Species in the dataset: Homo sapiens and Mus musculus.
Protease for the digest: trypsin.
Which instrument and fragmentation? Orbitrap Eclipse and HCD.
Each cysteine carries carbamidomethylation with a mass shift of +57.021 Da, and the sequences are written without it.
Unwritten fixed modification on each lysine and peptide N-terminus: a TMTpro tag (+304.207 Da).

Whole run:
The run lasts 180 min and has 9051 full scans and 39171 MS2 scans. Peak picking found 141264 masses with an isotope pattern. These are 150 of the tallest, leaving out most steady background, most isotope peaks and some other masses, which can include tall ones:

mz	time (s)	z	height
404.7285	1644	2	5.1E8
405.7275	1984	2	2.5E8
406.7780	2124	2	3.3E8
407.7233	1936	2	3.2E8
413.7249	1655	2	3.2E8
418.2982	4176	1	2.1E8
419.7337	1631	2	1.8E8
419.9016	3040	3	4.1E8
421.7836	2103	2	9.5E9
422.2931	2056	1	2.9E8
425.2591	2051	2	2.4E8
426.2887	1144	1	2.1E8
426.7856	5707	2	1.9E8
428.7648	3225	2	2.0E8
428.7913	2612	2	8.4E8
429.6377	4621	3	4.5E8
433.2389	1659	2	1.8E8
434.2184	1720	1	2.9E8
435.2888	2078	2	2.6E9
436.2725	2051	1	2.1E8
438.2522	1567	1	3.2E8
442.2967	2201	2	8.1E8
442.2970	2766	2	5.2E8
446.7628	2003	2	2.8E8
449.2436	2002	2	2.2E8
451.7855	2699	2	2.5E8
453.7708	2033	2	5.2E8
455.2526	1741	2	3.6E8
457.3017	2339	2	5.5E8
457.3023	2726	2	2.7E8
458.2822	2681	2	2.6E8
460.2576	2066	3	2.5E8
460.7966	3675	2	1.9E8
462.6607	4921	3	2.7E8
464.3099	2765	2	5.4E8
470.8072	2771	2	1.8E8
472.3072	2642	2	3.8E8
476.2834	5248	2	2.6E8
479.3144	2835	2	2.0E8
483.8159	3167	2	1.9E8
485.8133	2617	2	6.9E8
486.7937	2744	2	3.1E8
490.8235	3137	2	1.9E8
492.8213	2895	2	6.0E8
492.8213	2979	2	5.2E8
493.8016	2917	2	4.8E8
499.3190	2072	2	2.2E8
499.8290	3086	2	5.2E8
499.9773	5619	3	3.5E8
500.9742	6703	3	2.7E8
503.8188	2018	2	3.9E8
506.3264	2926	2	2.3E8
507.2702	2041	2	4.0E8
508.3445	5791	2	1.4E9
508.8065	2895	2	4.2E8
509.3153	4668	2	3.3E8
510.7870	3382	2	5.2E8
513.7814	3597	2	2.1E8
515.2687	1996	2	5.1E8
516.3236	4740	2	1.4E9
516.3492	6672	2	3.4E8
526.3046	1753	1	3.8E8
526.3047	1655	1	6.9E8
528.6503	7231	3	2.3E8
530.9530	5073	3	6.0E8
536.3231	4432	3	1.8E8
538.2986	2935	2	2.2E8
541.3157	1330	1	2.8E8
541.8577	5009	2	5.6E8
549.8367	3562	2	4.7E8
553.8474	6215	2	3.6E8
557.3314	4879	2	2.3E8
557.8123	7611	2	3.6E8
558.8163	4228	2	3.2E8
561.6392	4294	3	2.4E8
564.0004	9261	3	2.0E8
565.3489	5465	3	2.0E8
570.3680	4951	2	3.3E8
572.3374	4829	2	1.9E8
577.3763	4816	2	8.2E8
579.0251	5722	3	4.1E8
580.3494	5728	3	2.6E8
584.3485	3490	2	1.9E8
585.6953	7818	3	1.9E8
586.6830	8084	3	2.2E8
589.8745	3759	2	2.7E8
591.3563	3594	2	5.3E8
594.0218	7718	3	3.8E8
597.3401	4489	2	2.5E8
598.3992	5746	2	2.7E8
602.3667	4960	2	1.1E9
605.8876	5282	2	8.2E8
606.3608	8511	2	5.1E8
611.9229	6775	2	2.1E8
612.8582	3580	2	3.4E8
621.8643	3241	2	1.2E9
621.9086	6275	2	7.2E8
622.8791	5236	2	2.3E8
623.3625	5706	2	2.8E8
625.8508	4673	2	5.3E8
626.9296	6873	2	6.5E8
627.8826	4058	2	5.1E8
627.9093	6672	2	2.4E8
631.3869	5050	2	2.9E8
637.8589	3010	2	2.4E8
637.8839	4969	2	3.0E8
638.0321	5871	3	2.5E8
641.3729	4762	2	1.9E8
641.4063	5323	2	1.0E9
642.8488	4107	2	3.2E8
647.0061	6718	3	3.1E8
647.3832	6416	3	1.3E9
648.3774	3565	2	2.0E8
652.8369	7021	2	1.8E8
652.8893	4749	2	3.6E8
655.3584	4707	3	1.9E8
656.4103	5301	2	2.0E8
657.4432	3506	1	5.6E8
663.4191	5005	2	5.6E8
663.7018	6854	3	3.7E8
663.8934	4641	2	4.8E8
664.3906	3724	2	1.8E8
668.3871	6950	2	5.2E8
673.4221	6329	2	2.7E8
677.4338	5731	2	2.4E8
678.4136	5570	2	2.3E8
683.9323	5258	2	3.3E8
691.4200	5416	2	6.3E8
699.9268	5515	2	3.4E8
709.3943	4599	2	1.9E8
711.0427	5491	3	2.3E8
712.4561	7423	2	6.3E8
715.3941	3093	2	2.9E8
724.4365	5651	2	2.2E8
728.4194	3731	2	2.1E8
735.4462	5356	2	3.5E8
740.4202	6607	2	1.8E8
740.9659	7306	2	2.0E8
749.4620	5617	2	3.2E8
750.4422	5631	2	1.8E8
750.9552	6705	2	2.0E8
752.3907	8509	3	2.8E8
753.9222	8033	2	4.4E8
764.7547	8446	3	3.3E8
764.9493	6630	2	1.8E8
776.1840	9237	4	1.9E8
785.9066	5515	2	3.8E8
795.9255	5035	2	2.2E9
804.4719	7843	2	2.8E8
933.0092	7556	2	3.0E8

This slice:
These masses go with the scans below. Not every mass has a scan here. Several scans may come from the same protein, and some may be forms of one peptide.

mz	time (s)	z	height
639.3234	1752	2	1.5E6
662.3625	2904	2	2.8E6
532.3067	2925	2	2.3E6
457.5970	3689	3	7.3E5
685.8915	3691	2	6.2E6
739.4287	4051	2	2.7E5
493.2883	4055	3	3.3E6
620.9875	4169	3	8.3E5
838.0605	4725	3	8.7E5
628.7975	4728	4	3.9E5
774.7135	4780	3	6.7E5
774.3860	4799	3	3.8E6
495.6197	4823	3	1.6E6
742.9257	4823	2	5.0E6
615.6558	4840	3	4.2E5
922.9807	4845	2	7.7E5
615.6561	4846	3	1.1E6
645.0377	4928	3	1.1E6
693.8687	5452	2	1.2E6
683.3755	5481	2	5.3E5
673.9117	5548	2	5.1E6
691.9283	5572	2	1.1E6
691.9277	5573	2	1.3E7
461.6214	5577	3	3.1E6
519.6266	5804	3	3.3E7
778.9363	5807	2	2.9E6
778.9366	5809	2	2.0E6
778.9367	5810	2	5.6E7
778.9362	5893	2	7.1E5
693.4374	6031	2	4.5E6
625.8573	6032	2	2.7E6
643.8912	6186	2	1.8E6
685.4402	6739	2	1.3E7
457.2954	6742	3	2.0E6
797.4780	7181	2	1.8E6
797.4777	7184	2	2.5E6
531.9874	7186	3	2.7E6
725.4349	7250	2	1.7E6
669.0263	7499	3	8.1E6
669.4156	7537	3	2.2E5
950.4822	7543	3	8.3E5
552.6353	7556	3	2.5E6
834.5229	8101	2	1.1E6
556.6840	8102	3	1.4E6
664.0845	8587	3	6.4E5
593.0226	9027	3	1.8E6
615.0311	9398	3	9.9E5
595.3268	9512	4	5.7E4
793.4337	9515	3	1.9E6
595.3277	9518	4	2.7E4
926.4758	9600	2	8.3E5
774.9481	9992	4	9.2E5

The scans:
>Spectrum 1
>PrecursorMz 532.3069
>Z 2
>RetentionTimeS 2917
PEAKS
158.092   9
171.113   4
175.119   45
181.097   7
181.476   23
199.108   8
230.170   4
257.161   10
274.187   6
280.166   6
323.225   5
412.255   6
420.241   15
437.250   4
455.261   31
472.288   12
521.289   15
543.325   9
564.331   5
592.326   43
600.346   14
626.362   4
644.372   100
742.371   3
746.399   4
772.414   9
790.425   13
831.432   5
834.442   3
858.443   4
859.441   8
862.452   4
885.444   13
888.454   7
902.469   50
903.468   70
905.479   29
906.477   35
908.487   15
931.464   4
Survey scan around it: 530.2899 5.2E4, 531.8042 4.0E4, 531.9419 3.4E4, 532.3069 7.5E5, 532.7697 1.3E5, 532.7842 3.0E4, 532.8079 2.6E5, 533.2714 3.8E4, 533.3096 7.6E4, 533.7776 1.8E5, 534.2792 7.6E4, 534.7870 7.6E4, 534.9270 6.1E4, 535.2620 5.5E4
Likeliest peptide: DTAPTVR
ID confidence: 0.99
Protein: VCP nuclear cofactor family member 1 (Vcf1, A2A6P4)
Fragment annotation:
158.092: y1-NH3
171.113: int PT-CO
175.119: y1
181.097: int PT-H2O
199.108: int PT
257.161: y2-NH3
274.187: y2
420.241: b1
455.261: y4-NH3
472.288: y4
521.289: b2
543.325: y5
564.331: a3
592.326: b3
626.362: y6-H2O
644.372: y6
772.414: b5-H2O
790.425: b5

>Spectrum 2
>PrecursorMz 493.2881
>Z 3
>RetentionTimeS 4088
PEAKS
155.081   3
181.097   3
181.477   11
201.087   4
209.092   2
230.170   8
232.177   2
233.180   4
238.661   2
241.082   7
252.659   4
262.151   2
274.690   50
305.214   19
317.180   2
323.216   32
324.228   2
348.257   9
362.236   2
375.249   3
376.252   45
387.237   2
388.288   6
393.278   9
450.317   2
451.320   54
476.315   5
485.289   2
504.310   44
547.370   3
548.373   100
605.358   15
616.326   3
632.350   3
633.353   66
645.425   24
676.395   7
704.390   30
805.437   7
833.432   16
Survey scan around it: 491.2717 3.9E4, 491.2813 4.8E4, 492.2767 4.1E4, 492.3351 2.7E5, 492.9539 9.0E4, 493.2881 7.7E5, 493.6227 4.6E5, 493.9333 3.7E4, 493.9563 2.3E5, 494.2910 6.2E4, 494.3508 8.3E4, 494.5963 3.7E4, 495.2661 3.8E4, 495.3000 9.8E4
Likeliest peptide: AQEAEPPK
ID confidence: 0.99
Protein: Protein unc-13 homolog A (Unc13a, Q4KUS2)
Fragment annotation:
201.087: int EA
274.690: y2++
305.214: tag ion
323.216: y3++
348.257: a1
376.252: b1
451.320: y1
476.315: a2
504.310: b2
548.373: y2
605.358: a3
616.326: b3-NH3
633.353: b3
645.425: y3
676.395: a4
704.390: b4
805.437: a5
833.432: b5

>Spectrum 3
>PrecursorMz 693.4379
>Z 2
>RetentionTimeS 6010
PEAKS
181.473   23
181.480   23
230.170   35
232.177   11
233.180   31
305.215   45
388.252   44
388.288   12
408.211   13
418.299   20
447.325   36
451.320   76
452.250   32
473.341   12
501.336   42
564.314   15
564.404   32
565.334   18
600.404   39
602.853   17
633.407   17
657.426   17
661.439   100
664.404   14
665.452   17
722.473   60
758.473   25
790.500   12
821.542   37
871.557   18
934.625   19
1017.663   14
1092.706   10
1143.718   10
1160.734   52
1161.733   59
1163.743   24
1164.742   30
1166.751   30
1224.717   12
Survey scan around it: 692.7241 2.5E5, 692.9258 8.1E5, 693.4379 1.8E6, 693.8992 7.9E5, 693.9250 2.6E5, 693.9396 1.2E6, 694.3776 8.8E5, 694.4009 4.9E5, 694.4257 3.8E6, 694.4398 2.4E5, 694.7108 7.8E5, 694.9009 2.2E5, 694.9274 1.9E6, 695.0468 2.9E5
Likeliest peptide: M[Oxidation]IVGTLK
ID confidence: 0.99
Protein: U6 snRNA-associated Sm-like protein LSm8 (Lsm8, Q6ZWM4)
Fragment annotation:
305.215: tag ion
451.320: y1
452.250: b1
501.336: b2-CH4SO
564.404: y2
565.334: b2
600.404: b3-CH4SO
657.426: b4-CH4SO
661.439: precursor-CH4SO++
664.404: b3
665.452: y3
722.473: y4
758.473: b5-CH4SO
821.542: y5
871.557: b6-CH4SO
934.625: y6

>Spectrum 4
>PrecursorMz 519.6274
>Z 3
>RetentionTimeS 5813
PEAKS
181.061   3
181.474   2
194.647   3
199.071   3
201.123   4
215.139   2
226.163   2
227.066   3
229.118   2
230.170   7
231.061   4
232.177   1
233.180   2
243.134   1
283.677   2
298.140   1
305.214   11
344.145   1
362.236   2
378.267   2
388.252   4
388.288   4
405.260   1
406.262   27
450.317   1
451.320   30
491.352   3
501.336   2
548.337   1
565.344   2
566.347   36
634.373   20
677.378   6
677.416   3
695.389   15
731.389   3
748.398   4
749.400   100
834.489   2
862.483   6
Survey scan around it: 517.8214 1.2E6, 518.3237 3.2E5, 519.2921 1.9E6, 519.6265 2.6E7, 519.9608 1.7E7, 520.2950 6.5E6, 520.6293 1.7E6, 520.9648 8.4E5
Likeliest peptide: TIDDLEDK
ID confidence: 0.99
Protein: a variant or close relative of Tropomyosin alpha-3 chain (Tpm3, P21107)
Fragment annotation:
201.123: int ID-CO
215.139: int LE-CO
226.163: y1++
229.118: int ID
231.061: int DD
243.134: int LE
283.677: y2++
305.214: tag ion
344.145: int IDD
378.267: a1
406.262: b1
451.320: y1
491.352: a2
501.336: b2-H2O
548.337: y2-H2O
566.347: y2
634.373: b3
677.378: y3-H2O
695.389: y3
731.389: b4-H2O
749.400: b4
834.489: a5
862.483: b5

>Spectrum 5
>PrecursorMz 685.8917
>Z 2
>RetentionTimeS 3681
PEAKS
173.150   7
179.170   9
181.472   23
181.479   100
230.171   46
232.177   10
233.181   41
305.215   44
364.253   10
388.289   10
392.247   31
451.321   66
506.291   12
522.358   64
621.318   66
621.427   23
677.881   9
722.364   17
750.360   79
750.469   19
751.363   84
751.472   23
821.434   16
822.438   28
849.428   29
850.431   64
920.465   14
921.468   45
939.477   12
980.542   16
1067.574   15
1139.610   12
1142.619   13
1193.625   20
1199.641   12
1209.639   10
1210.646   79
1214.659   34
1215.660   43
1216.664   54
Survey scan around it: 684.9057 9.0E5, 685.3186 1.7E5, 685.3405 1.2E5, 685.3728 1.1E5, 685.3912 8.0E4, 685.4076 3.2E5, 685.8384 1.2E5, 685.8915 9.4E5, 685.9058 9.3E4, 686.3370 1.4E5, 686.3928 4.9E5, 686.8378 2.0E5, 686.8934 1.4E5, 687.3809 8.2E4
Likeliest peptide: SNDEVAK
ID confidence: 0.99
Protein: Protein unc-13 homolog A (Unc13a, Q4KUS2)
Fragment annotation:
305.215: tag ion
364.253: a1
392.247: b1
451.321: y1
506.291: b2
522.358: y2
621.318: b3
621.427: y3
722.364: a4
750.360: b4
750.469: y4
821.434: a5
849.428: b5
920.465: b6

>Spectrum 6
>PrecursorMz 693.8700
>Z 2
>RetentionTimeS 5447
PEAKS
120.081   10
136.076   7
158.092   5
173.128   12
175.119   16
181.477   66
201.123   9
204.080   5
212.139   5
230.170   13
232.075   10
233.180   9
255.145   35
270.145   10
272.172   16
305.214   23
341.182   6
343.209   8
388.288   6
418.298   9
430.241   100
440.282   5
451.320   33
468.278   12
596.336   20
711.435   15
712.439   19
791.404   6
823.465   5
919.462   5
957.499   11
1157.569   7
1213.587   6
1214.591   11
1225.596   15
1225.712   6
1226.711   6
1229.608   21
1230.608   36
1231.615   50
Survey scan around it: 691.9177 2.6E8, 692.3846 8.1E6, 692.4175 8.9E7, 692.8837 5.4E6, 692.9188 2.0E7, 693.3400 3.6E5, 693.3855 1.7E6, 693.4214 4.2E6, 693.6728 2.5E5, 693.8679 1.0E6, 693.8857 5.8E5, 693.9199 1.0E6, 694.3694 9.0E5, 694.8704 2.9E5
Likeliest peptide: YQVFDSAPR
ID confidence: 0.99
Protein: Ephexin-1 (Ngef, Q8CHT1)
Fragment annotation:
120.081: immonium F
136.076: immonium Y
158.092: y1-NH3
175.119: y1
255.145: y2-NH3
272.172: y2
305.214: tag ion
343.209: y3
430.241: y4
440.282: a1
468.278: b1
596.336: b2
791.404: y7
919.462: y8
957.499: b5

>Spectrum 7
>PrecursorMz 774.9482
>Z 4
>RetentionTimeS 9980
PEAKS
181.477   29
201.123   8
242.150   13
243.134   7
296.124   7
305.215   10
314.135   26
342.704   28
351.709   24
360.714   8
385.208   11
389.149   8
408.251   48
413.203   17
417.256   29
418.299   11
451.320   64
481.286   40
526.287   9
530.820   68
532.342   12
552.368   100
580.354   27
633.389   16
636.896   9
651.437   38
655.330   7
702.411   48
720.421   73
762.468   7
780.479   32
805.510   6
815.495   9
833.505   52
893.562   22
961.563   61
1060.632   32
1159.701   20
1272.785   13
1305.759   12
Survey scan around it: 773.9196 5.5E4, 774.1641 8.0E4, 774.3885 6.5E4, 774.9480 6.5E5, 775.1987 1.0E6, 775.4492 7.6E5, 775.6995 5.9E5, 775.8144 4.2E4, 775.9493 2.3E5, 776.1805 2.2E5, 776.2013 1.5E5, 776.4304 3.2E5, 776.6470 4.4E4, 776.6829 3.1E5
Likeliest peptide: LNTSIQVVLLSATM[Oxidation]PTDVLEVTK
ID confidence: 0.99
Protein: Eukaryotic initiation factor 4A-II (Eif4a2, P10630)
Fragment annotation:
201.123: int SI
242.150: int IQ
243.134: int LE
296.124: int PTD-H2O
305.215: tag ion
314.135: int PTD
413.203: int PTDV
418.299: b1
451.320: y1
526.287: int PTDVL
532.342: b2
552.368: y2
633.389: b3
651.437: y3
655.330: int PTDVLE
702.411: b4-H2O
720.421: b4
762.468: y4-H2O
780.479: y4
805.510: a5
815.495: b5-H2O
833.505: b5
893.562: y5
961.563: b6
1060.632: b7
1159.701: b8
1272.785: b9
1305.759: y9

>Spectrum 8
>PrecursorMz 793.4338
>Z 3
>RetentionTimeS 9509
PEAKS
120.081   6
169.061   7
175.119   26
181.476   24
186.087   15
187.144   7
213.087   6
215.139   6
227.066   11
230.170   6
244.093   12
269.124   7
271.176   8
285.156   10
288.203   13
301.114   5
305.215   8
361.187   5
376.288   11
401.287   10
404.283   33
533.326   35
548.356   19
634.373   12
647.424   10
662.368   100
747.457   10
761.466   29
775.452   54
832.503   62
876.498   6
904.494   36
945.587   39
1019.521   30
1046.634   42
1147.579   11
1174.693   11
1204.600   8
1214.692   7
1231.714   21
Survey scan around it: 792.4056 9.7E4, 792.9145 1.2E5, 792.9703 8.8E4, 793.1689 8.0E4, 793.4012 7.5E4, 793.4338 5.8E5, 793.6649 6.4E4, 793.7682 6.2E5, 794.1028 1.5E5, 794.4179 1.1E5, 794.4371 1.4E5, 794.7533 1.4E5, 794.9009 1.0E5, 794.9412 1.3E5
Likeliest peptide: VEELEDQGQTLANVFILR
ID confidence: 0.99
Protein: Ephexin-1 (Ngef, Q8CHT1)
Fragment annotation:
120.081: immonium F
175.119: y1
186.087: int QG
187.144: int TL-CO
215.139: int TL
244.093: int DQ
271.176: y2-NH3
285.156: int ANV
288.203: y2
301.114: int DQG
305.215: tag ion
361.187: int NVF
376.288: a1
401.287: y3
404.283: b1
533.326: b2
548.356: y4
634.373: a3
647.424: y5
662.368: b3
747.457: a4
761.466: y6
775.452: b4
832.503: y7
876.498: a5
904.494: b5
945.587: y8
1019.521: b6
1046.634: y9
1147.579: b7
1174.693: y10
1204.600: b8
1214.692: y11-NH3
1231.714: y11

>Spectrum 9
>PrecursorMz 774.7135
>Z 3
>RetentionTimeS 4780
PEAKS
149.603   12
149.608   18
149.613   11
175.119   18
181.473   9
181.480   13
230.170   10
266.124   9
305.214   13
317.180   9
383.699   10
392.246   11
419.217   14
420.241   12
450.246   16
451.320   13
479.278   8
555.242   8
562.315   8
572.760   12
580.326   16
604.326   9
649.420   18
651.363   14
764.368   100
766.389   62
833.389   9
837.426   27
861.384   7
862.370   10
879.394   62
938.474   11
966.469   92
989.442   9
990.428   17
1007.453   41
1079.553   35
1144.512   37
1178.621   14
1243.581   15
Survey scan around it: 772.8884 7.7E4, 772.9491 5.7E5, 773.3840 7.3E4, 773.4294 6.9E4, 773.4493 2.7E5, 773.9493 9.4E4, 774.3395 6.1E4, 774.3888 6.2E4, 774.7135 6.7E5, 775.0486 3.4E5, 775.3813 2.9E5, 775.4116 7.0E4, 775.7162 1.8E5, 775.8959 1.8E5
Likeliest peptide: SSTADAELVHQN[Deamidated]GQEFQR
ID confidence: 0.99
Protein: E3 ubiquitin-protein ligase Praja-2 (Pja2, Q80U04)
Fragment annotation:
175.119: y1
266.124: int HQ
305.214: tag ion
392.246: b1
450.246: y3
479.278: b2
562.315: b3-H2O
572.760: y9++
580.326: b3
651.363: b4
764.368: y6
766.389: b5
837.426: b6
861.384: y7-H2O
862.370: y7-NH3
879.394: y7
938.474: a7
966.469: b7
989.442: y8-H2O
990.428: y8-NH3
1007.453: y8
1079.553: b8
1144.512: y9
1178.621: b9
1243.581: y10

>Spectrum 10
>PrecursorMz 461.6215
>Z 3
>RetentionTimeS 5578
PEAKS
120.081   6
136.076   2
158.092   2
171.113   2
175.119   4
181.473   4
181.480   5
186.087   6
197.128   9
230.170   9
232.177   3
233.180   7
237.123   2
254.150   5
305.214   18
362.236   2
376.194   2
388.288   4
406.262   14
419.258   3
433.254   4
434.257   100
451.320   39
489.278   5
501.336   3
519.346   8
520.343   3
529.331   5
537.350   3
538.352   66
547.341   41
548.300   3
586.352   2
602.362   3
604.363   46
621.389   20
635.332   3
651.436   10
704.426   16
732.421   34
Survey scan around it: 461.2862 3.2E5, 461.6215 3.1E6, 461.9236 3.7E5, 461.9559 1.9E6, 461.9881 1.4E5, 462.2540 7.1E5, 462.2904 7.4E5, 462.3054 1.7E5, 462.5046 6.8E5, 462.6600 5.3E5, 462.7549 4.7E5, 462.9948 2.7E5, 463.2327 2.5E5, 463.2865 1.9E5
Likeliest peptide: ELGQLSK
ID confidence: 0.99
Protein: Protein unc-13 homolog A (Unc13a, Q4KUS2)
Fragment annotation:
158.092: int GQ-CO
171.113: int LG
186.087: int GQ
305.214: tag ion
406.262: a1
434.257: b1
451.320: y1
519.346: a2
520.343: y2-H2O
529.331: b2-H2O
538.352: y2
547.341: b2
586.352: b3-H2O
604.363: b3
651.436: y3
704.426: a4
732.421: b4

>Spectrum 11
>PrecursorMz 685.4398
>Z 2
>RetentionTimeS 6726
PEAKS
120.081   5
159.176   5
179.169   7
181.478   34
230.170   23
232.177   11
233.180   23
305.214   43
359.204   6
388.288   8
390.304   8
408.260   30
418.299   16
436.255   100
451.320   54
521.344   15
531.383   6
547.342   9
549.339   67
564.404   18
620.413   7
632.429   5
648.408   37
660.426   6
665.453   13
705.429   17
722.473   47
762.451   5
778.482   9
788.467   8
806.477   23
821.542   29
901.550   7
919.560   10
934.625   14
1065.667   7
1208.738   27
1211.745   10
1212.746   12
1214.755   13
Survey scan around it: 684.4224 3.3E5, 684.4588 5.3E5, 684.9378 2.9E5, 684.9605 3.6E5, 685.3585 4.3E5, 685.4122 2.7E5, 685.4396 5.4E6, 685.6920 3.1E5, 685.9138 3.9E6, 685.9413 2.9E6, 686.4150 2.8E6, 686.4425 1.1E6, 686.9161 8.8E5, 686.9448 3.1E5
Against scan 3, the neutral mass is about 16.00 Da lighter. Recurring here: that scan's y1, y2, y3, y4, y5 and y6. Moved by the same mass: scan 3's b1 to 436.255, b2 to 549.339, b3 to 648.408.
Likeliest peptide: MIVGTLK
ID confidence: 0.99
Protein: U6 snRNA-associated Sm-like protein LSm8 (Lsm8, Q6ZWM4)
Fragment annotation:
305.214: tag ion
408.260: a1
436.255: b1
451.320: y1
521.344: a2
549.339: b2
564.404: y2
620.413: a3
648.408: b3
665.453: y3
705.429: b4
722.473: y4
778.482: a5
788.467: b5-H2O
806.477: b5
821.542: y5
901.550: b6-H2O
919.560: b6
934.625: y6

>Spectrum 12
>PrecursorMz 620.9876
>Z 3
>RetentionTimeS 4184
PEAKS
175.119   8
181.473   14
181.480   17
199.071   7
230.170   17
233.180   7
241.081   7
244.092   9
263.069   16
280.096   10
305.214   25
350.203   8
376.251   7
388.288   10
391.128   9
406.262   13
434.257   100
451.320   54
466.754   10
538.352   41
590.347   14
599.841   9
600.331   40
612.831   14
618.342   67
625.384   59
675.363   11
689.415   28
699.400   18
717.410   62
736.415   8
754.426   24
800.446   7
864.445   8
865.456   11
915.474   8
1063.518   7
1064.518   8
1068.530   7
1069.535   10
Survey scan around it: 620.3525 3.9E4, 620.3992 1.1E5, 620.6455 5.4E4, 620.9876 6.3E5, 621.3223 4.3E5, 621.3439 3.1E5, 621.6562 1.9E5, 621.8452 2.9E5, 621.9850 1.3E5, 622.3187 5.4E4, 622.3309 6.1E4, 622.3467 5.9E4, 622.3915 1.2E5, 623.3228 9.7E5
Likeliest peptide: EPSVM[Oxidation]DQESSK
ID confidence: 0.99
Protein: E3 ubiquitin-protein ligase Praja-2 (Pja2, Q80U04)
Fragment annotation:
244.092: int DQ
263.069: int M[Oxidation]D
305.214: tag ion
391.128: int M[Oxidation]DQ
406.262: a1
434.257: b1
451.320: y1
538.352: y2
590.347: a3
600.331: b3-H2O
618.342: b3
625.384: y3
689.415: a4
699.400: b4-H2O
717.410: b4
736.415: y4-H2O
754.426: y4
800.446: b5-CH4SO
864.445: b5
865.456: y5-NH3
915.474: b6-CH4SO

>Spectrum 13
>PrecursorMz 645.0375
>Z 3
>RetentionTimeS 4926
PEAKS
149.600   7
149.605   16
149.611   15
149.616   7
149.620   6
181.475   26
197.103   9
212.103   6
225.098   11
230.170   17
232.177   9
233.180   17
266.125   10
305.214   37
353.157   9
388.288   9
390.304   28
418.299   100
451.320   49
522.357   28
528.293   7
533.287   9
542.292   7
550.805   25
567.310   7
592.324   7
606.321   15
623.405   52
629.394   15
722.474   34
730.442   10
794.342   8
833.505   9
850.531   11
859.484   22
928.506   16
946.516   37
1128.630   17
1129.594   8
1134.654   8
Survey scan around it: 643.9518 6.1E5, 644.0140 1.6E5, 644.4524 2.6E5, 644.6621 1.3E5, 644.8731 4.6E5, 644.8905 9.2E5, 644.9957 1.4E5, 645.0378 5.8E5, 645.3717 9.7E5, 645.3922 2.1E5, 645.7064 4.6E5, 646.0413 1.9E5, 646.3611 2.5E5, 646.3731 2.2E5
Likeliest peptide: LPNTESHQVTAK
ID confidence: 0.99
Protein: Zinc finger CCCH domain-containing protein 6 (Zc3h6, Q8BYK8)
Fragment annotation:
197.103: int SH-CO
212.103: int PN
225.098: int SH
266.125: int HQ
305.214: tag ion
353.157: int SHQ
390.304: a1
418.299: b1
451.320: y1
522.357: y2
533.287: b7-H2O++
542.292: b7++
606.321: b8++
623.405: y3
629.394: b3
722.474: y4
730.442: b4
833.505: y5-NH3
850.531: y5
859.484: b5
928.506: b6-H2O
946.516: b6

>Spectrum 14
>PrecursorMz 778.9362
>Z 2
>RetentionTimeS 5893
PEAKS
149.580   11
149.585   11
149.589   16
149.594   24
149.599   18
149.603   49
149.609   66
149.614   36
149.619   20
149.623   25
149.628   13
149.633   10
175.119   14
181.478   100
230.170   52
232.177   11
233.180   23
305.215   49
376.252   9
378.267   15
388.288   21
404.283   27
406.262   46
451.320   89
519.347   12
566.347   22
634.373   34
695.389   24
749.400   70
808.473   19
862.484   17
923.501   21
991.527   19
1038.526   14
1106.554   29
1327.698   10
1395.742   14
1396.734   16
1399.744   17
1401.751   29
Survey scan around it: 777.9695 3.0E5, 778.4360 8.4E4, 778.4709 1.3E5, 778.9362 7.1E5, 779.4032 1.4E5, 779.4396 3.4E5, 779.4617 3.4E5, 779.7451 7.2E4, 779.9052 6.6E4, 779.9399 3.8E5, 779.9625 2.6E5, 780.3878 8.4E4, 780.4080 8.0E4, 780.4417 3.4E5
Same neutral mass as scan 4, at another charge. The peaks in common include that scan's b1, b3, b4, b5, y1, y2 and y3.
Likeliest peptide: TIDDLEDK
ID confidence: 0.99
Protein: a variant or close relative of Tropomyosin alpha-3 chain (Tpm3, P21107)
Fragment annotation:
305.215: tag ion
378.267: a1
406.262: b1
451.320: y1
519.347: b2
566.347: y2
634.373: b3
695.389: y3
749.400: b4
808.473: y4
862.484: b5
923.501: y5
991.527: b6
1038.526: y6
1106.554: b7

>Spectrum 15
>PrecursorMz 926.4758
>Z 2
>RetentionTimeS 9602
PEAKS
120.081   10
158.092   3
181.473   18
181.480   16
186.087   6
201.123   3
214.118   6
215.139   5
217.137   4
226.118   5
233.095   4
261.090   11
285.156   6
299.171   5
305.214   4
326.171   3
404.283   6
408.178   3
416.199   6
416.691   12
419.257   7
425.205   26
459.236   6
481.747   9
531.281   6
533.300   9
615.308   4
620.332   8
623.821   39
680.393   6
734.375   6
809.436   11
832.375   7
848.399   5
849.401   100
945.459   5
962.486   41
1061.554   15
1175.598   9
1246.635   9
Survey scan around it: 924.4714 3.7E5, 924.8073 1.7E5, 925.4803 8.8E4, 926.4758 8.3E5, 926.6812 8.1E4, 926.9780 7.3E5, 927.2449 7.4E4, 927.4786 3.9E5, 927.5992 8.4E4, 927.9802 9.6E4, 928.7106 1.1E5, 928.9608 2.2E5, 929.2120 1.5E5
Likeliest peptide: NNSNDIVNAIMELT
ID confidence: 0.99
Protein: Nascent polypeptide-associated complex subunit alpha (Naca, Q60817) (or a close relative)
Fragment annotation:
158.092: int NA-CO
186.087: int NA
214.118: int VN
215.139: y2-H2O
233.095: int ME-CO
261.090: int ME
285.156: int VNA
299.171: int NAI
305.214: tag ion
419.257: b1
533.300: b2
620.332: b3
734.375: b4
832.375: b5-NH3
849.401: b5
945.459: b6-NH3
962.486: b6
1061.554: b7
1175.598: b8
1246.635: b9

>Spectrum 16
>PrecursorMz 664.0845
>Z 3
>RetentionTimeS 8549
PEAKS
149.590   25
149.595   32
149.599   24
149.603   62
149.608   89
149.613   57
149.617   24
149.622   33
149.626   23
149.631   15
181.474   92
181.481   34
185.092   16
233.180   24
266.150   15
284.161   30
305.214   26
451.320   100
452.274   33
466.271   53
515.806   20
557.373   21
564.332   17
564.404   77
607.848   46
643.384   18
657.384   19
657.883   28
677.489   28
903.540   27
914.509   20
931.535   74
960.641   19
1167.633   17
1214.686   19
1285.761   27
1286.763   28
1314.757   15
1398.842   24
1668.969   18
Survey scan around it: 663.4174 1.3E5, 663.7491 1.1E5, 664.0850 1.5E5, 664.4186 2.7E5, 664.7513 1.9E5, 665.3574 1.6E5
Likeliest peptide: RLPMEVPSVILK
ID confidence: 0.99
Protein: Constitutive coactivator of PPAR-gamma-like protein 2 (Fam120c, Q8C3F2)
Fragment annotation:
266.150: int VPS-H2O
284.161: int VPS
305.214: tag ion
451.320: y1
466.271: b5++
515.806: b6++
557.373: b2-NH3
564.332: b7++
564.404: y2
607.848: b8++
657.384: b9++
657.883: b9++ isotope
677.489: y3
903.540: a5
914.509: b5-NH3
931.535: b5
960.641: y6
1214.686: b8
1398.842: y10-H2O

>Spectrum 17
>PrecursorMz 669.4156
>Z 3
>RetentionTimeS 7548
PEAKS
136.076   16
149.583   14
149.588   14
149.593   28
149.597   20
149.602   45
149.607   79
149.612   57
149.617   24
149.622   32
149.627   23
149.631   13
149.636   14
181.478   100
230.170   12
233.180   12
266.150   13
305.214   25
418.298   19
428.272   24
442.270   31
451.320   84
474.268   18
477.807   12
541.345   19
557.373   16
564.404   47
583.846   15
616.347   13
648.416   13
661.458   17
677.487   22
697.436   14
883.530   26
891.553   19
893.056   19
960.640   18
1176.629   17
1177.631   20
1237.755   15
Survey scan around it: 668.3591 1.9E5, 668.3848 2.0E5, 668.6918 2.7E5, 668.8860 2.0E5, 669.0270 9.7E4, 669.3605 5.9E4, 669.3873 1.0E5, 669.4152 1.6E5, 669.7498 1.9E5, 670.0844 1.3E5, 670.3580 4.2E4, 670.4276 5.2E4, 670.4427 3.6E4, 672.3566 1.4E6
Compared with scan 16, the neutral mass is about 15.99 Da heavier. The peaks in common include that scan's y1, y2, y3 and y6. Moved by the same mass, divided by the ion's charge: scan 16's b5++ to 474.268.
Likeliest peptide: RLPM[Oxidation]EVPSVILK
ID confidence: 0.90
Protein: Constitutive coactivator of PPAR-gamma-like protein 2 (Fam120c, Q8C3F2)
Fragment annotation:
305.214: tag ion
451.320: y1
474.268: b5++
557.373: b2-NH3
564.404: y2
677.487: y3
883.530: b5-CH4SO
960.640: y6

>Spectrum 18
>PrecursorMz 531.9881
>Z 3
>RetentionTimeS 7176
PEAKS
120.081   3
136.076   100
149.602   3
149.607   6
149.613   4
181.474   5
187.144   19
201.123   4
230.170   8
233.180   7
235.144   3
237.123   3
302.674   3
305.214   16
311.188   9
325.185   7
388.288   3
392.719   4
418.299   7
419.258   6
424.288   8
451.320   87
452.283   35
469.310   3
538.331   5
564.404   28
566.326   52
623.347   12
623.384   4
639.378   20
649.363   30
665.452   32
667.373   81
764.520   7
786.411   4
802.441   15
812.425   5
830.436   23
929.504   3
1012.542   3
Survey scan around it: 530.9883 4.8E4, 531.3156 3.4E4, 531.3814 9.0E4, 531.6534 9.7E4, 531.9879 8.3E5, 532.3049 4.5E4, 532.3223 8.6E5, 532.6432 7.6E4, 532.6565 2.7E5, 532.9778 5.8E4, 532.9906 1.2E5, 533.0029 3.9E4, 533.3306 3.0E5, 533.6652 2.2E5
Likeliest peptide: FNTYVTLK
ID confidence: 0.99
Protein: Protein unc-13 homolog A (Unc13a, Q4KUS2) (or a close relative)
Fragment annotation:
120.081: immonium F
136.076: immonium Y
201.123: int VT
305.214: tag ion
424.288: a1
451.320: y1
452.283: b1
538.331: a2
564.404: y2
566.326: b2
639.378: a3
649.363: b3-H2O
665.452: y3
667.373: b3
764.520: y4
802.441: a4
812.425: b4-H2O
830.436: b4
929.504: b5
1012.542: b6-H2O

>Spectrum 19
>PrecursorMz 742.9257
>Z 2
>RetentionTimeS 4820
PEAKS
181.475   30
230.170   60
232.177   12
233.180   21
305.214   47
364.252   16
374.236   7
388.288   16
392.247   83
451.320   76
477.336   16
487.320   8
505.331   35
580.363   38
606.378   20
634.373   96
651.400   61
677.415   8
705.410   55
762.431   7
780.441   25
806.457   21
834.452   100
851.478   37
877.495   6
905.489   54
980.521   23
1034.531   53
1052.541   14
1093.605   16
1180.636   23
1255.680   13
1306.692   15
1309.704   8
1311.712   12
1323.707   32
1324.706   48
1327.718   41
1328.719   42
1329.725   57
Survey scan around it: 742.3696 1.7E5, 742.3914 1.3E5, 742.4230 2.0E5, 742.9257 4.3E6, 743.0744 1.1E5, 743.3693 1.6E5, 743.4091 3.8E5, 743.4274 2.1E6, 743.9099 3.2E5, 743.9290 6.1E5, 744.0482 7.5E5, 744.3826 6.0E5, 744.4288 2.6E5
Likeliest peptide: SLEAQ[Deamidated]AEK
ID confidence: 0.99
Protein: Tropomyosin alpha-3 chain (Tpm3, P21107) (or a close relative)
Fragment annotation:
305.214: tag ion
364.252: a1
392.247: b1
451.320: y1
477.336: a2
487.320: b2-H2O
505.331: b2
580.363: y2
606.378: a3
634.373: b3
651.400: y3
677.415: a4
705.410: b4
762.431: y4-H2O
780.441: y4
806.457: a5
834.452: b5
851.478: y5
877.495: a6
905.489: b6
980.521: y6
1034.531: b7
1093.605: y7

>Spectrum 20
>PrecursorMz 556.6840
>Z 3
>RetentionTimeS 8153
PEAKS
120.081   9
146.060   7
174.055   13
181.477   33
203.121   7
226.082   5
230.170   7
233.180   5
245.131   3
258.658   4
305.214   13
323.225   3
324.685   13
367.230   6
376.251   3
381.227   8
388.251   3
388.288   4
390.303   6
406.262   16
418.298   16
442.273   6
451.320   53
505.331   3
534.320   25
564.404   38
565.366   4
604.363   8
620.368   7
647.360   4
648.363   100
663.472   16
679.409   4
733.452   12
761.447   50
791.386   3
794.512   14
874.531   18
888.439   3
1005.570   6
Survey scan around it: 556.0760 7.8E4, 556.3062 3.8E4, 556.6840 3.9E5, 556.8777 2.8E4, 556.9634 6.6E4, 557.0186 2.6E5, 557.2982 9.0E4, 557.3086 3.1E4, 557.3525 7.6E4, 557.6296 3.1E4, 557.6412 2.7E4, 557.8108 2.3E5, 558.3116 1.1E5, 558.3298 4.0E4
Likeliest peptide: TQNIIMVLK
ID confidence: 0.99
Protein: Protein unc-13 homolog A (Unc13a, Q4KUS2)
Fragment annotation:
245.131: int IM
305.214: tag ion
406.262: b1
451.320: y1
534.320: b2
564.404: y2
620.368: a3
648.363: b3
663.472: y3
733.452: a4
761.447: b4
794.512: y4
874.531: b5
1005.570: b6

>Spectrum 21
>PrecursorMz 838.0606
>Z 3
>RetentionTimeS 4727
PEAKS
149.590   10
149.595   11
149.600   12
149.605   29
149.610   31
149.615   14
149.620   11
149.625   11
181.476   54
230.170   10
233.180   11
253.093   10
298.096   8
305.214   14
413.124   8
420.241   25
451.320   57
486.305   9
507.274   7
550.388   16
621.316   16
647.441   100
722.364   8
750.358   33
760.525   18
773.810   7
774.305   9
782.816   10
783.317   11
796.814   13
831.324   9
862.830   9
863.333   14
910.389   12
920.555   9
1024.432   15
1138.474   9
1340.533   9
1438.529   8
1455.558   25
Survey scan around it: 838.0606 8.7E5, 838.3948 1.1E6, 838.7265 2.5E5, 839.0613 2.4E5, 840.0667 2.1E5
Likeliest peptide: DSNECNNSDDHCLPVK
ID confidence: 0.99
Protein: Constitutive coactivator of PPAR-gamma-like protein 2 (Fam120c, Q8C3F2)
Fragment annotation:
253.093: int DH
298.096: int HC
305.214: tag ion
413.124: int DHC
420.241: b1
451.320: y1
507.274: b2
550.388: y2
621.316: b3
647.441: y3
722.364: a4
750.358: b4
760.525: y4
796.814: b11++
910.389: b5
920.555: y5
1024.432: b6
1138.474: b7
1340.533: b9
1438.529: b10-NH3
1455.558: b10

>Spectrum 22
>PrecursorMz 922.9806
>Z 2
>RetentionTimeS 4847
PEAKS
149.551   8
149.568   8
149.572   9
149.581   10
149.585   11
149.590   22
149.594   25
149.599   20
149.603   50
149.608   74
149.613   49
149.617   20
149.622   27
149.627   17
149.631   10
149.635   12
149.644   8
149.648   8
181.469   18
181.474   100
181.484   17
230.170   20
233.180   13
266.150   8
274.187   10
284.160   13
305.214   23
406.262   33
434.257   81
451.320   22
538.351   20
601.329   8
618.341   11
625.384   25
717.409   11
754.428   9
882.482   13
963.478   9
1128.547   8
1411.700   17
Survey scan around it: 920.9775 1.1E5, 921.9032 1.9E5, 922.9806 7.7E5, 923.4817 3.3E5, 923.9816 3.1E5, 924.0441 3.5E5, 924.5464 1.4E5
Against scan 12, this peptide measures about 15.99 Da lighter. Shared peaks include scan 12's b1, b3, b4, y1, y2, y3 and y4.
Likeliest peptide: EPSVMDQESSK
ID confidence: 0.99
Protein: E3 ubiquitin-protein ligase Praja-2 (Pja2, Q80U04)
Fragment annotation:
266.150: int PSV-H2O
284.160: int PSV
305.214: tag ion
406.262: a1
434.257: b1
451.320: y1
538.351: y2
618.341: b3
625.384: y3
717.409: b4
754.428: y4
882.482: y5
963.478: b6
1128.547: y7
1411.700: y10

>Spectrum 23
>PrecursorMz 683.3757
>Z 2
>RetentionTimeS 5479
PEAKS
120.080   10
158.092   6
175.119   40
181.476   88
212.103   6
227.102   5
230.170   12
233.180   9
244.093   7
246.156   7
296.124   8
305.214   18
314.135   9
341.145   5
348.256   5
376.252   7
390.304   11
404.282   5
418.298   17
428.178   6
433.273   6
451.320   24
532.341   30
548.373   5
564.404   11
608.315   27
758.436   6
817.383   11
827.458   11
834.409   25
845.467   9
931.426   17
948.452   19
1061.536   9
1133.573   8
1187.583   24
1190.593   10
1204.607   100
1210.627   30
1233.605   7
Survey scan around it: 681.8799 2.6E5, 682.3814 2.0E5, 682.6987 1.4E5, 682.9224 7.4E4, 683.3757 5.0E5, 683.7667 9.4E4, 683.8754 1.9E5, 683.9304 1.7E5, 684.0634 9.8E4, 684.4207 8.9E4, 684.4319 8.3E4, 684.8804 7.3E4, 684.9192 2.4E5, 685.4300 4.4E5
Likeliest peptide: LNPESFQAR
ID confidence: 0.99
Protein: Calmodulin-binding transcription activator 1 (Camta1, A2A891)
Fragment annotation:
120.080: immonium F
158.092: y1-NH3
175.119: y1
246.156: y2
296.124: int PES-H2O
305.214: tag ion
314.135: int PES
341.145: int NPE
390.304: a1
418.298: b1
428.178: int NPES
532.341: b2
608.315: y5
758.436: b4
817.383: y7-NH3
827.458: b5-H2O
834.409: y7
845.467: b5
931.426: y8-NH3
948.452: y8

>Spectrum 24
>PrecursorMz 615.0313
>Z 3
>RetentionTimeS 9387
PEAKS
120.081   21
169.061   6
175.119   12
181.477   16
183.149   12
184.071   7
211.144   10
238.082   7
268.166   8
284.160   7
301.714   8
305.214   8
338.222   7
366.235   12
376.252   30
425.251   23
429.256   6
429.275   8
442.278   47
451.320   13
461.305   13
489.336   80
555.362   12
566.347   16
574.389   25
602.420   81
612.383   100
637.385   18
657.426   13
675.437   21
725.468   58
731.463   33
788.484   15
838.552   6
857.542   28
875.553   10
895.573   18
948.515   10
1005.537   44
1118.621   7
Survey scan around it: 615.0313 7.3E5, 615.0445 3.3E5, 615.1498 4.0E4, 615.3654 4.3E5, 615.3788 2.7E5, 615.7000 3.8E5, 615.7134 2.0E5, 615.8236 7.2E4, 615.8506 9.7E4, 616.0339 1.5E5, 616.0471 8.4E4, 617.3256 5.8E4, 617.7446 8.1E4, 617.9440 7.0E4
Likeliest peptide: ALLEGCGLLGLPLGR
ID confidence: 0.99
Protein: IQ motif and SEC7 domain-containing protein 3 (Iqsec3, Q3TES0)
Fragment annotation:
175.119: y1
183.149: int LP-CO
211.144: int LP
268.166: int GLP
305.214: tag ion
376.252: b1
425.251: y4-NH3
442.278: y4
489.336: b2
555.362: y5
602.420: b3
612.383: y6
725.468: y7
731.463: b4
788.484: b5
838.552: y8
895.573: y9
948.515: b6
1005.537: b7
1118.621: b8

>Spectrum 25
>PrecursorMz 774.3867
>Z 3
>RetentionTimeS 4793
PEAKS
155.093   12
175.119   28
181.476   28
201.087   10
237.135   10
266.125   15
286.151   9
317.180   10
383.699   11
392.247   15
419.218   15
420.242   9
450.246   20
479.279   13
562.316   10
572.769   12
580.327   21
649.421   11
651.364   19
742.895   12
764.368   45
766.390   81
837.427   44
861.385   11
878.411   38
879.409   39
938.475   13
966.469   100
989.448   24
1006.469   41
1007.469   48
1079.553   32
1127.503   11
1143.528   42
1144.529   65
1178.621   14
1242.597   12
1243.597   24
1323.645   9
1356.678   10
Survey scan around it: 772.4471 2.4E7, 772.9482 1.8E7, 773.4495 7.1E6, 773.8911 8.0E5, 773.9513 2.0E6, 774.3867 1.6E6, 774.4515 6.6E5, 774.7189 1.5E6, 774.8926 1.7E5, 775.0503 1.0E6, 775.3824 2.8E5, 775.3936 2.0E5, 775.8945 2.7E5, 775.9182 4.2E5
Compared with scan 9, this peptide measures about 0.98 Da lighter. Recurring here: that scan's b5, b6, b7, b8, b9, y1, y3 and y6. Moved by the same mass: scan 9's y7 to 878.411, y8 to 1006.469, y9 to 1143.528, y10 to 1242.597.
Likeliest peptide: SSTADAELVHQNGQEFQR
ID confidence: 0.99
Protein: E3 ubiquitin-protein ligase Praja-2 (Pja2, Q80U04)
Fragment annotation:
175.119: y1
201.087: int AE
237.135: int VH
266.125: int HQ
286.151: y2-NH3
392.247: b1
450.246: y3
479.279: b2
562.316: b3-H2O
580.327: b3
651.364: b4
764.368: y6
766.390: b5
837.427: b6
861.385: y7-NH3
878.411: y7
879.409: y7 isotope
938.475: a7
966.469: b7
989.448: y8-NH3
1006.469: y8
1007.469: y8 isotope
1079.553: b8
1143.528: y9
1178.621: b9
1242.597: y10

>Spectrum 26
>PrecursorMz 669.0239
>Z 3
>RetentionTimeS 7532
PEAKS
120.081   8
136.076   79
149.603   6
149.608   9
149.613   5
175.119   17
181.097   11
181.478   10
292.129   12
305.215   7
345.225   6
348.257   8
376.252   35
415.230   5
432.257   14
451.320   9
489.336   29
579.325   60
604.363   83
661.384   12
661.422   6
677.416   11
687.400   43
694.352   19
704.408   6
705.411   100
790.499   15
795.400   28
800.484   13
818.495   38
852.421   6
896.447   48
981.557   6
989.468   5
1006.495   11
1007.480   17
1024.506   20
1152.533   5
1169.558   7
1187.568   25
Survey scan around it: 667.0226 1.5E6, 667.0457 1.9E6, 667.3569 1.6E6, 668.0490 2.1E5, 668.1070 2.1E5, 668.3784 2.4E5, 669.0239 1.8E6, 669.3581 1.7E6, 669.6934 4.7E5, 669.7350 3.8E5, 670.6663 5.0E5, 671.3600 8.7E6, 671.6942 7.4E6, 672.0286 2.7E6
Likeliest peptide: AIDTIYQTTDFSGIR
ID confidence: 0.99
Protein: Disintegrin and metalloproteinase domain-containing protein 10 (Adam10, O35598)
Fragment annotation:
120.081: immonium F
136.076: immonium Y
175.119: y1
292.129: int YQ
305.215: tag ion
345.225: y3
348.257: a1
376.252: b1
415.230: y4-NH3
432.257: y4
489.336: b2
579.325: y5
604.363: b3
677.416: a4
687.400: b4-H2O
694.352: y6
705.411: b4
790.499: a5
795.400: y7
800.484: b5-H2O
818.495: b5
896.447: y8
981.557: b6
1006.495: y9-H2O
1007.480: y9-NH3
1024.506: y9
1169.558: y10-H2O
1187.568: y10

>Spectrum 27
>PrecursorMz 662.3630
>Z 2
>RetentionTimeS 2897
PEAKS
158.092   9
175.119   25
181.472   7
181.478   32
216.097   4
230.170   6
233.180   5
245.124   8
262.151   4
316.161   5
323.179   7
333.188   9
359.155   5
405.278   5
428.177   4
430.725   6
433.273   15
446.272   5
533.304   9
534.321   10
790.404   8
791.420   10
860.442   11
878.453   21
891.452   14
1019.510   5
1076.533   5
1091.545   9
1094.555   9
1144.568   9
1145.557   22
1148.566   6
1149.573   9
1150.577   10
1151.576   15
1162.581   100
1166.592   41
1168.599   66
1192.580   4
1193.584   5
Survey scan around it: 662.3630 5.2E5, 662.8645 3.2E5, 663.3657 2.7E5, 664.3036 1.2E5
Likeliest peptide: QTEQSIASR
ID confidence: 0.99
Protein: E3 ubiquitin-protein ligase LRSAM1 (Lrsam1, Q80ZI6)
Fragment annotation:
158.092: y1-NH3
175.119: y1
245.124: y2-NH3
262.151: y2
316.161: y3-NH3
333.188: y3
359.155: int TEQ
405.278: a1
433.273: b1
446.272: y4
533.304: y5
534.321: b2
790.404: y7
791.420: b4
860.442: b5-H2O
878.453: b5
891.452: y8

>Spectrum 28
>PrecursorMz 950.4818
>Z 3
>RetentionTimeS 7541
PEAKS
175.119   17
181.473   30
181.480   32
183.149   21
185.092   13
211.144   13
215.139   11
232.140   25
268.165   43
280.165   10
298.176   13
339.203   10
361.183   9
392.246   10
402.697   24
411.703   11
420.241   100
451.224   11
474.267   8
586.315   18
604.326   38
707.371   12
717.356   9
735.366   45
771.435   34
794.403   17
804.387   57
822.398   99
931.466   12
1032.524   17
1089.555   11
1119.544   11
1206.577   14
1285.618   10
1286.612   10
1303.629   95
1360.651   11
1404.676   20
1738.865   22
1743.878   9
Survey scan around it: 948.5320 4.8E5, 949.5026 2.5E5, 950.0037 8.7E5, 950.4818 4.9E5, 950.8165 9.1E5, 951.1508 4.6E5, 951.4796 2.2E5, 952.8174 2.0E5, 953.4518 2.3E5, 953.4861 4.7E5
Likeliest peptide: DPSMSPLGAATLTPSSTCPSLIEGR
ID confidence: 0.99
Protein: Kinesin-like protein KIF1A (Kif1a, P33173)
Fragment annotation:
175.119: y1
183.149: int PL-CO
185.092: int PS
211.144: int PL
215.139: int TL
232.140: y2
268.165: int PLG
280.165: int SPL-H2O
298.176: int SPL
339.203: int PLGA
361.183: y3
392.246: a1
420.241: b1
474.267: y4
586.315: b3-H2O
604.326: b3
707.371: a4
717.356: b4-H2O
735.366: b4
771.435: y7
794.403: a5
804.387: b5-H2O
822.398: b5
931.466: y8
1089.555: b8
1119.544: y10
1206.577: y11
1285.618: y12-H2O
1286.612: y12-NH3
1303.629: y12
1404.676: y13

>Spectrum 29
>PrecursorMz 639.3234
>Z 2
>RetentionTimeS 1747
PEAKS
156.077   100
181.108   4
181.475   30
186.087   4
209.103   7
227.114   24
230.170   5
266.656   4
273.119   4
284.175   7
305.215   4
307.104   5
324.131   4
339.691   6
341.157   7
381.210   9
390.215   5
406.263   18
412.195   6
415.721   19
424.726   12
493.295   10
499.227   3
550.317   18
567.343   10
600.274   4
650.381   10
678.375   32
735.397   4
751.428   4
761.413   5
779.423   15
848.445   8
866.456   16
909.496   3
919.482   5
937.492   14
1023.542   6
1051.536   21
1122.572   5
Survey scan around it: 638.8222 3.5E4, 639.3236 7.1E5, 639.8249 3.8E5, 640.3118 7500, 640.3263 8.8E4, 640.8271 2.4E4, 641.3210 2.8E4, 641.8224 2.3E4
Likeliest peptide: TSGQTSANAH
ID confidence: 0.99
Protein: Kinesin-like protein KIF2A (Kif2a, P28740)
Fragment annotation:
156.077: y1
186.087: int GQ
209.103: y2-H2O
227.114: y2
273.119: int SGQ
305.215: tag ion
324.131: y3-NH3
341.157: y3
406.263: b1
412.195: y4
493.295: b2
499.227: y5
550.317: b3
600.274: y6
650.381: a4
678.375: b4
751.428: a5
761.413: b5-H2O
779.423: b5
848.445: b6-H2O
866.456: b6
909.496: a7
919.482: b7-H2O
937.492: b7
1023.542: a8
1051.536: b8
1122.572: b9

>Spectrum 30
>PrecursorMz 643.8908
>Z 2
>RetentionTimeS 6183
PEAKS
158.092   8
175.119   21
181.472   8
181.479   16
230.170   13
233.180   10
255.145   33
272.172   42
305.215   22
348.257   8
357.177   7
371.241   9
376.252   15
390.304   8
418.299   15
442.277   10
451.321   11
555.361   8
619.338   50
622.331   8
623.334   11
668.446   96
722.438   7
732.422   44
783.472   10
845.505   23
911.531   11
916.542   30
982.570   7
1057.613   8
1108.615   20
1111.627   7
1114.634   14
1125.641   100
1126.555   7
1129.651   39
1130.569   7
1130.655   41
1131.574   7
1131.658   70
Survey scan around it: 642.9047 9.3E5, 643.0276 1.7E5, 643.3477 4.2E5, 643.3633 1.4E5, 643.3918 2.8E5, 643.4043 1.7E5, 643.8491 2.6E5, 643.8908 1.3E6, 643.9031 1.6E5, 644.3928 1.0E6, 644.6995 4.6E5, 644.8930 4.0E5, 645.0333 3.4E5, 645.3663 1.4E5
Likeliest peptide: AQDLLAVPR
ID confidence: 0.99
Protein: E3 ubiquitin-protein ligase LRSAM1 (Lrsam1, Q80ZI6)
Fragment annotation:
158.092: y1-NH3
175.119: y1
255.145: y2-NH3
272.172: y2
305.215: tag ion
348.257: a1
357.177: int QDL
371.241: y3
376.252: b1
442.277: y4
555.361: y5
619.338: b3
668.446: y6
732.422: b4
783.472: y7
845.505: b5
911.531: y8
916.542: b6

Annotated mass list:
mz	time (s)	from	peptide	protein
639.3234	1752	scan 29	TSGQTSANAH	Kif2a
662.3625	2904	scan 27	QTEQSIASR	Lrsam1
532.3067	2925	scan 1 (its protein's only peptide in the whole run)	DTAPTVR	Vcf1 (rests on one peptide)
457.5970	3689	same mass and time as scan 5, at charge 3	SNDEVAK	Unc13a
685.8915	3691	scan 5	SNDEVAK	Unc13a
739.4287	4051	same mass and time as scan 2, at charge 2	AQEAEPPK	Unc13a
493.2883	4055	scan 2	AQEAEPPK	Unc13a
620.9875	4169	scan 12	EPSVM[Oxidation]DQESSK	Pja2
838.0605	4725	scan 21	DSNECNNSDDHCLPVK	Fam120c
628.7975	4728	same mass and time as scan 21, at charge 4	DSNECNNSDDHCLPVK	Fam120c
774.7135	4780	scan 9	SSTADAELVHQN[Deamidated]GQEFQR	Pja2
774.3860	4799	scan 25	SSTADAELVHQNGQEFQR	Pja2
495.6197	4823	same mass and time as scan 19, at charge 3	SLEAQ[Deamidated]AEK	Tpm3 (or a close relative)
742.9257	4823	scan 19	SLEAQ[Deamidated]AEK	Tpm3 (or a close relative)
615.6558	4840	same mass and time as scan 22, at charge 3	EPSVMDQESSK	Pja2
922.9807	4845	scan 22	EPSVMDQESSK	Pja2
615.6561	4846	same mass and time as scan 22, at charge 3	EPSVMDQESSK	Pja2
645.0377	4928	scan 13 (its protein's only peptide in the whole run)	LPNTESHQVTAK	Zc3h6 (rests on one peptide)
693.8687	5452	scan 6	YQVFDSAPR	Ngef
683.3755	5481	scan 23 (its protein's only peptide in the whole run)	LNPESFQAR	Camta1 (rests on one peptide)
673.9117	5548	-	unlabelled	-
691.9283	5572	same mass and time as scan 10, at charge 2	ELGQLSK	Unc13a
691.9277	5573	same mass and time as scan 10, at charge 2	ELGQLSK	Unc13a
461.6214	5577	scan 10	ELGQLSK	Unc13a
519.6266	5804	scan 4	TIDDLEDK	a variant or close relative of Tpm3
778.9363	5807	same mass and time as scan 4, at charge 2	TIDDLEDK	a variant or close relative of Tpm3
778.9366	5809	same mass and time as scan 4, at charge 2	TIDDLEDK	a variant or close relative of Tpm3
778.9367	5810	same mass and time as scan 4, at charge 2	TIDDLEDK	a variant or close relative of Tpm3
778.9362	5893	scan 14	TIDDLEDK	a variant or close relative of Tpm3
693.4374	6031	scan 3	M[Oxidation]IVGTLK	Lsm8
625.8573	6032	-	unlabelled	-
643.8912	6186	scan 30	AQDLLAVPR	Lrsam1
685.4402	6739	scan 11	MIVGTLK	Lsm8
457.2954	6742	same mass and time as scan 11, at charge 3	MIVGTLK	Lsm8
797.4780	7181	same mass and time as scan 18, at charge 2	FNTYVTLK	Unc13a (or a close relative)
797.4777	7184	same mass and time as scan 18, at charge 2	FNTYVTLK	Unc13a (or a close relative)
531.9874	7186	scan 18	FNTYVTLK	Unc13a (or a close relative)
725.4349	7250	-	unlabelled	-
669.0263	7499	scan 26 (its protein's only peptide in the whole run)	AIDTIYQTTDFSGIR	Adam10 (rests on one peptide)
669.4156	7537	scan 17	RLPM[Oxidation]EVPSVILK	Fam120c
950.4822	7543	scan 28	DPSMSPLGAATLTPSSTCPSLIEGR	Kif1a
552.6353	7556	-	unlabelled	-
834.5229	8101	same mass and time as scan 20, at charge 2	TQNIIMVLK	Unc13a
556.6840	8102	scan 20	TQNIIMVLK	Unc13a
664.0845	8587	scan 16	RLPMEVPSVILK	Fam120c
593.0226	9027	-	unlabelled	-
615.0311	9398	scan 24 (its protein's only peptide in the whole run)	ALLEGCGLLGLPLGR	Iqsec3 (rests on one peptide)
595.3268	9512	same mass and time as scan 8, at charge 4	VEELEDQGQTLANVFILR	Ngef
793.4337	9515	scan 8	VEELEDQGQTLANVFILR	Ngef
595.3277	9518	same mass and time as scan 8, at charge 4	VEELEDQGQTLANVFILR	Ngef
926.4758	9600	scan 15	NNSNDIVNAIMELT	Naca (or a close relative)
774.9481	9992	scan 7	LNTSIQVVLLSATM[Oxidation]PTDVLEVTK	Eif4a2

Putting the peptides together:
- Scans 2, 5, 10, 18 and 20: 5 peptides of Protein unc-13 homolog A (Unc13a, Q4KUS2). These scans cover residues 20-27, 426-433, 629-637, 1444-1450 and 1685-1691 of its 1712 residues. 1 of the peptides could also come from a close relative.
- Scans 4, 14 and 19: 2 peptides of Tropomyosin alpha-3 chain (Tpm3, P21107) or of its close relatives.
- Scans 6 and 8: 2 peptides of Ephexin-1 (Ngef, Q8CHT1). These scans cover residues 537-545 and 550-567 of its 710 residues.
- Scans 9, 12, 22 and 25: 2 peptides of E3 ubiquitin-protein ligase Praja-2 (Pja2, Q80U04). These scans cover residues 8-18 and 240-257 of its 707 residues.
- Scans 16, 17 and 21: 2 peptides of Constitutive coactivator of PPAR-gamma-like protein 2 (Fam120c, Q8C3F2). These scans cover residues 678-689 and 1055-1070 of its 1091 residues.
- Scans 27 and 30: 2 peptides of E3 ubiquitin-protein ligase LRSAM1 (Lrsam1, Q80ZI6). These scans cover residues 330-338 and 626-634 of its 727 residues.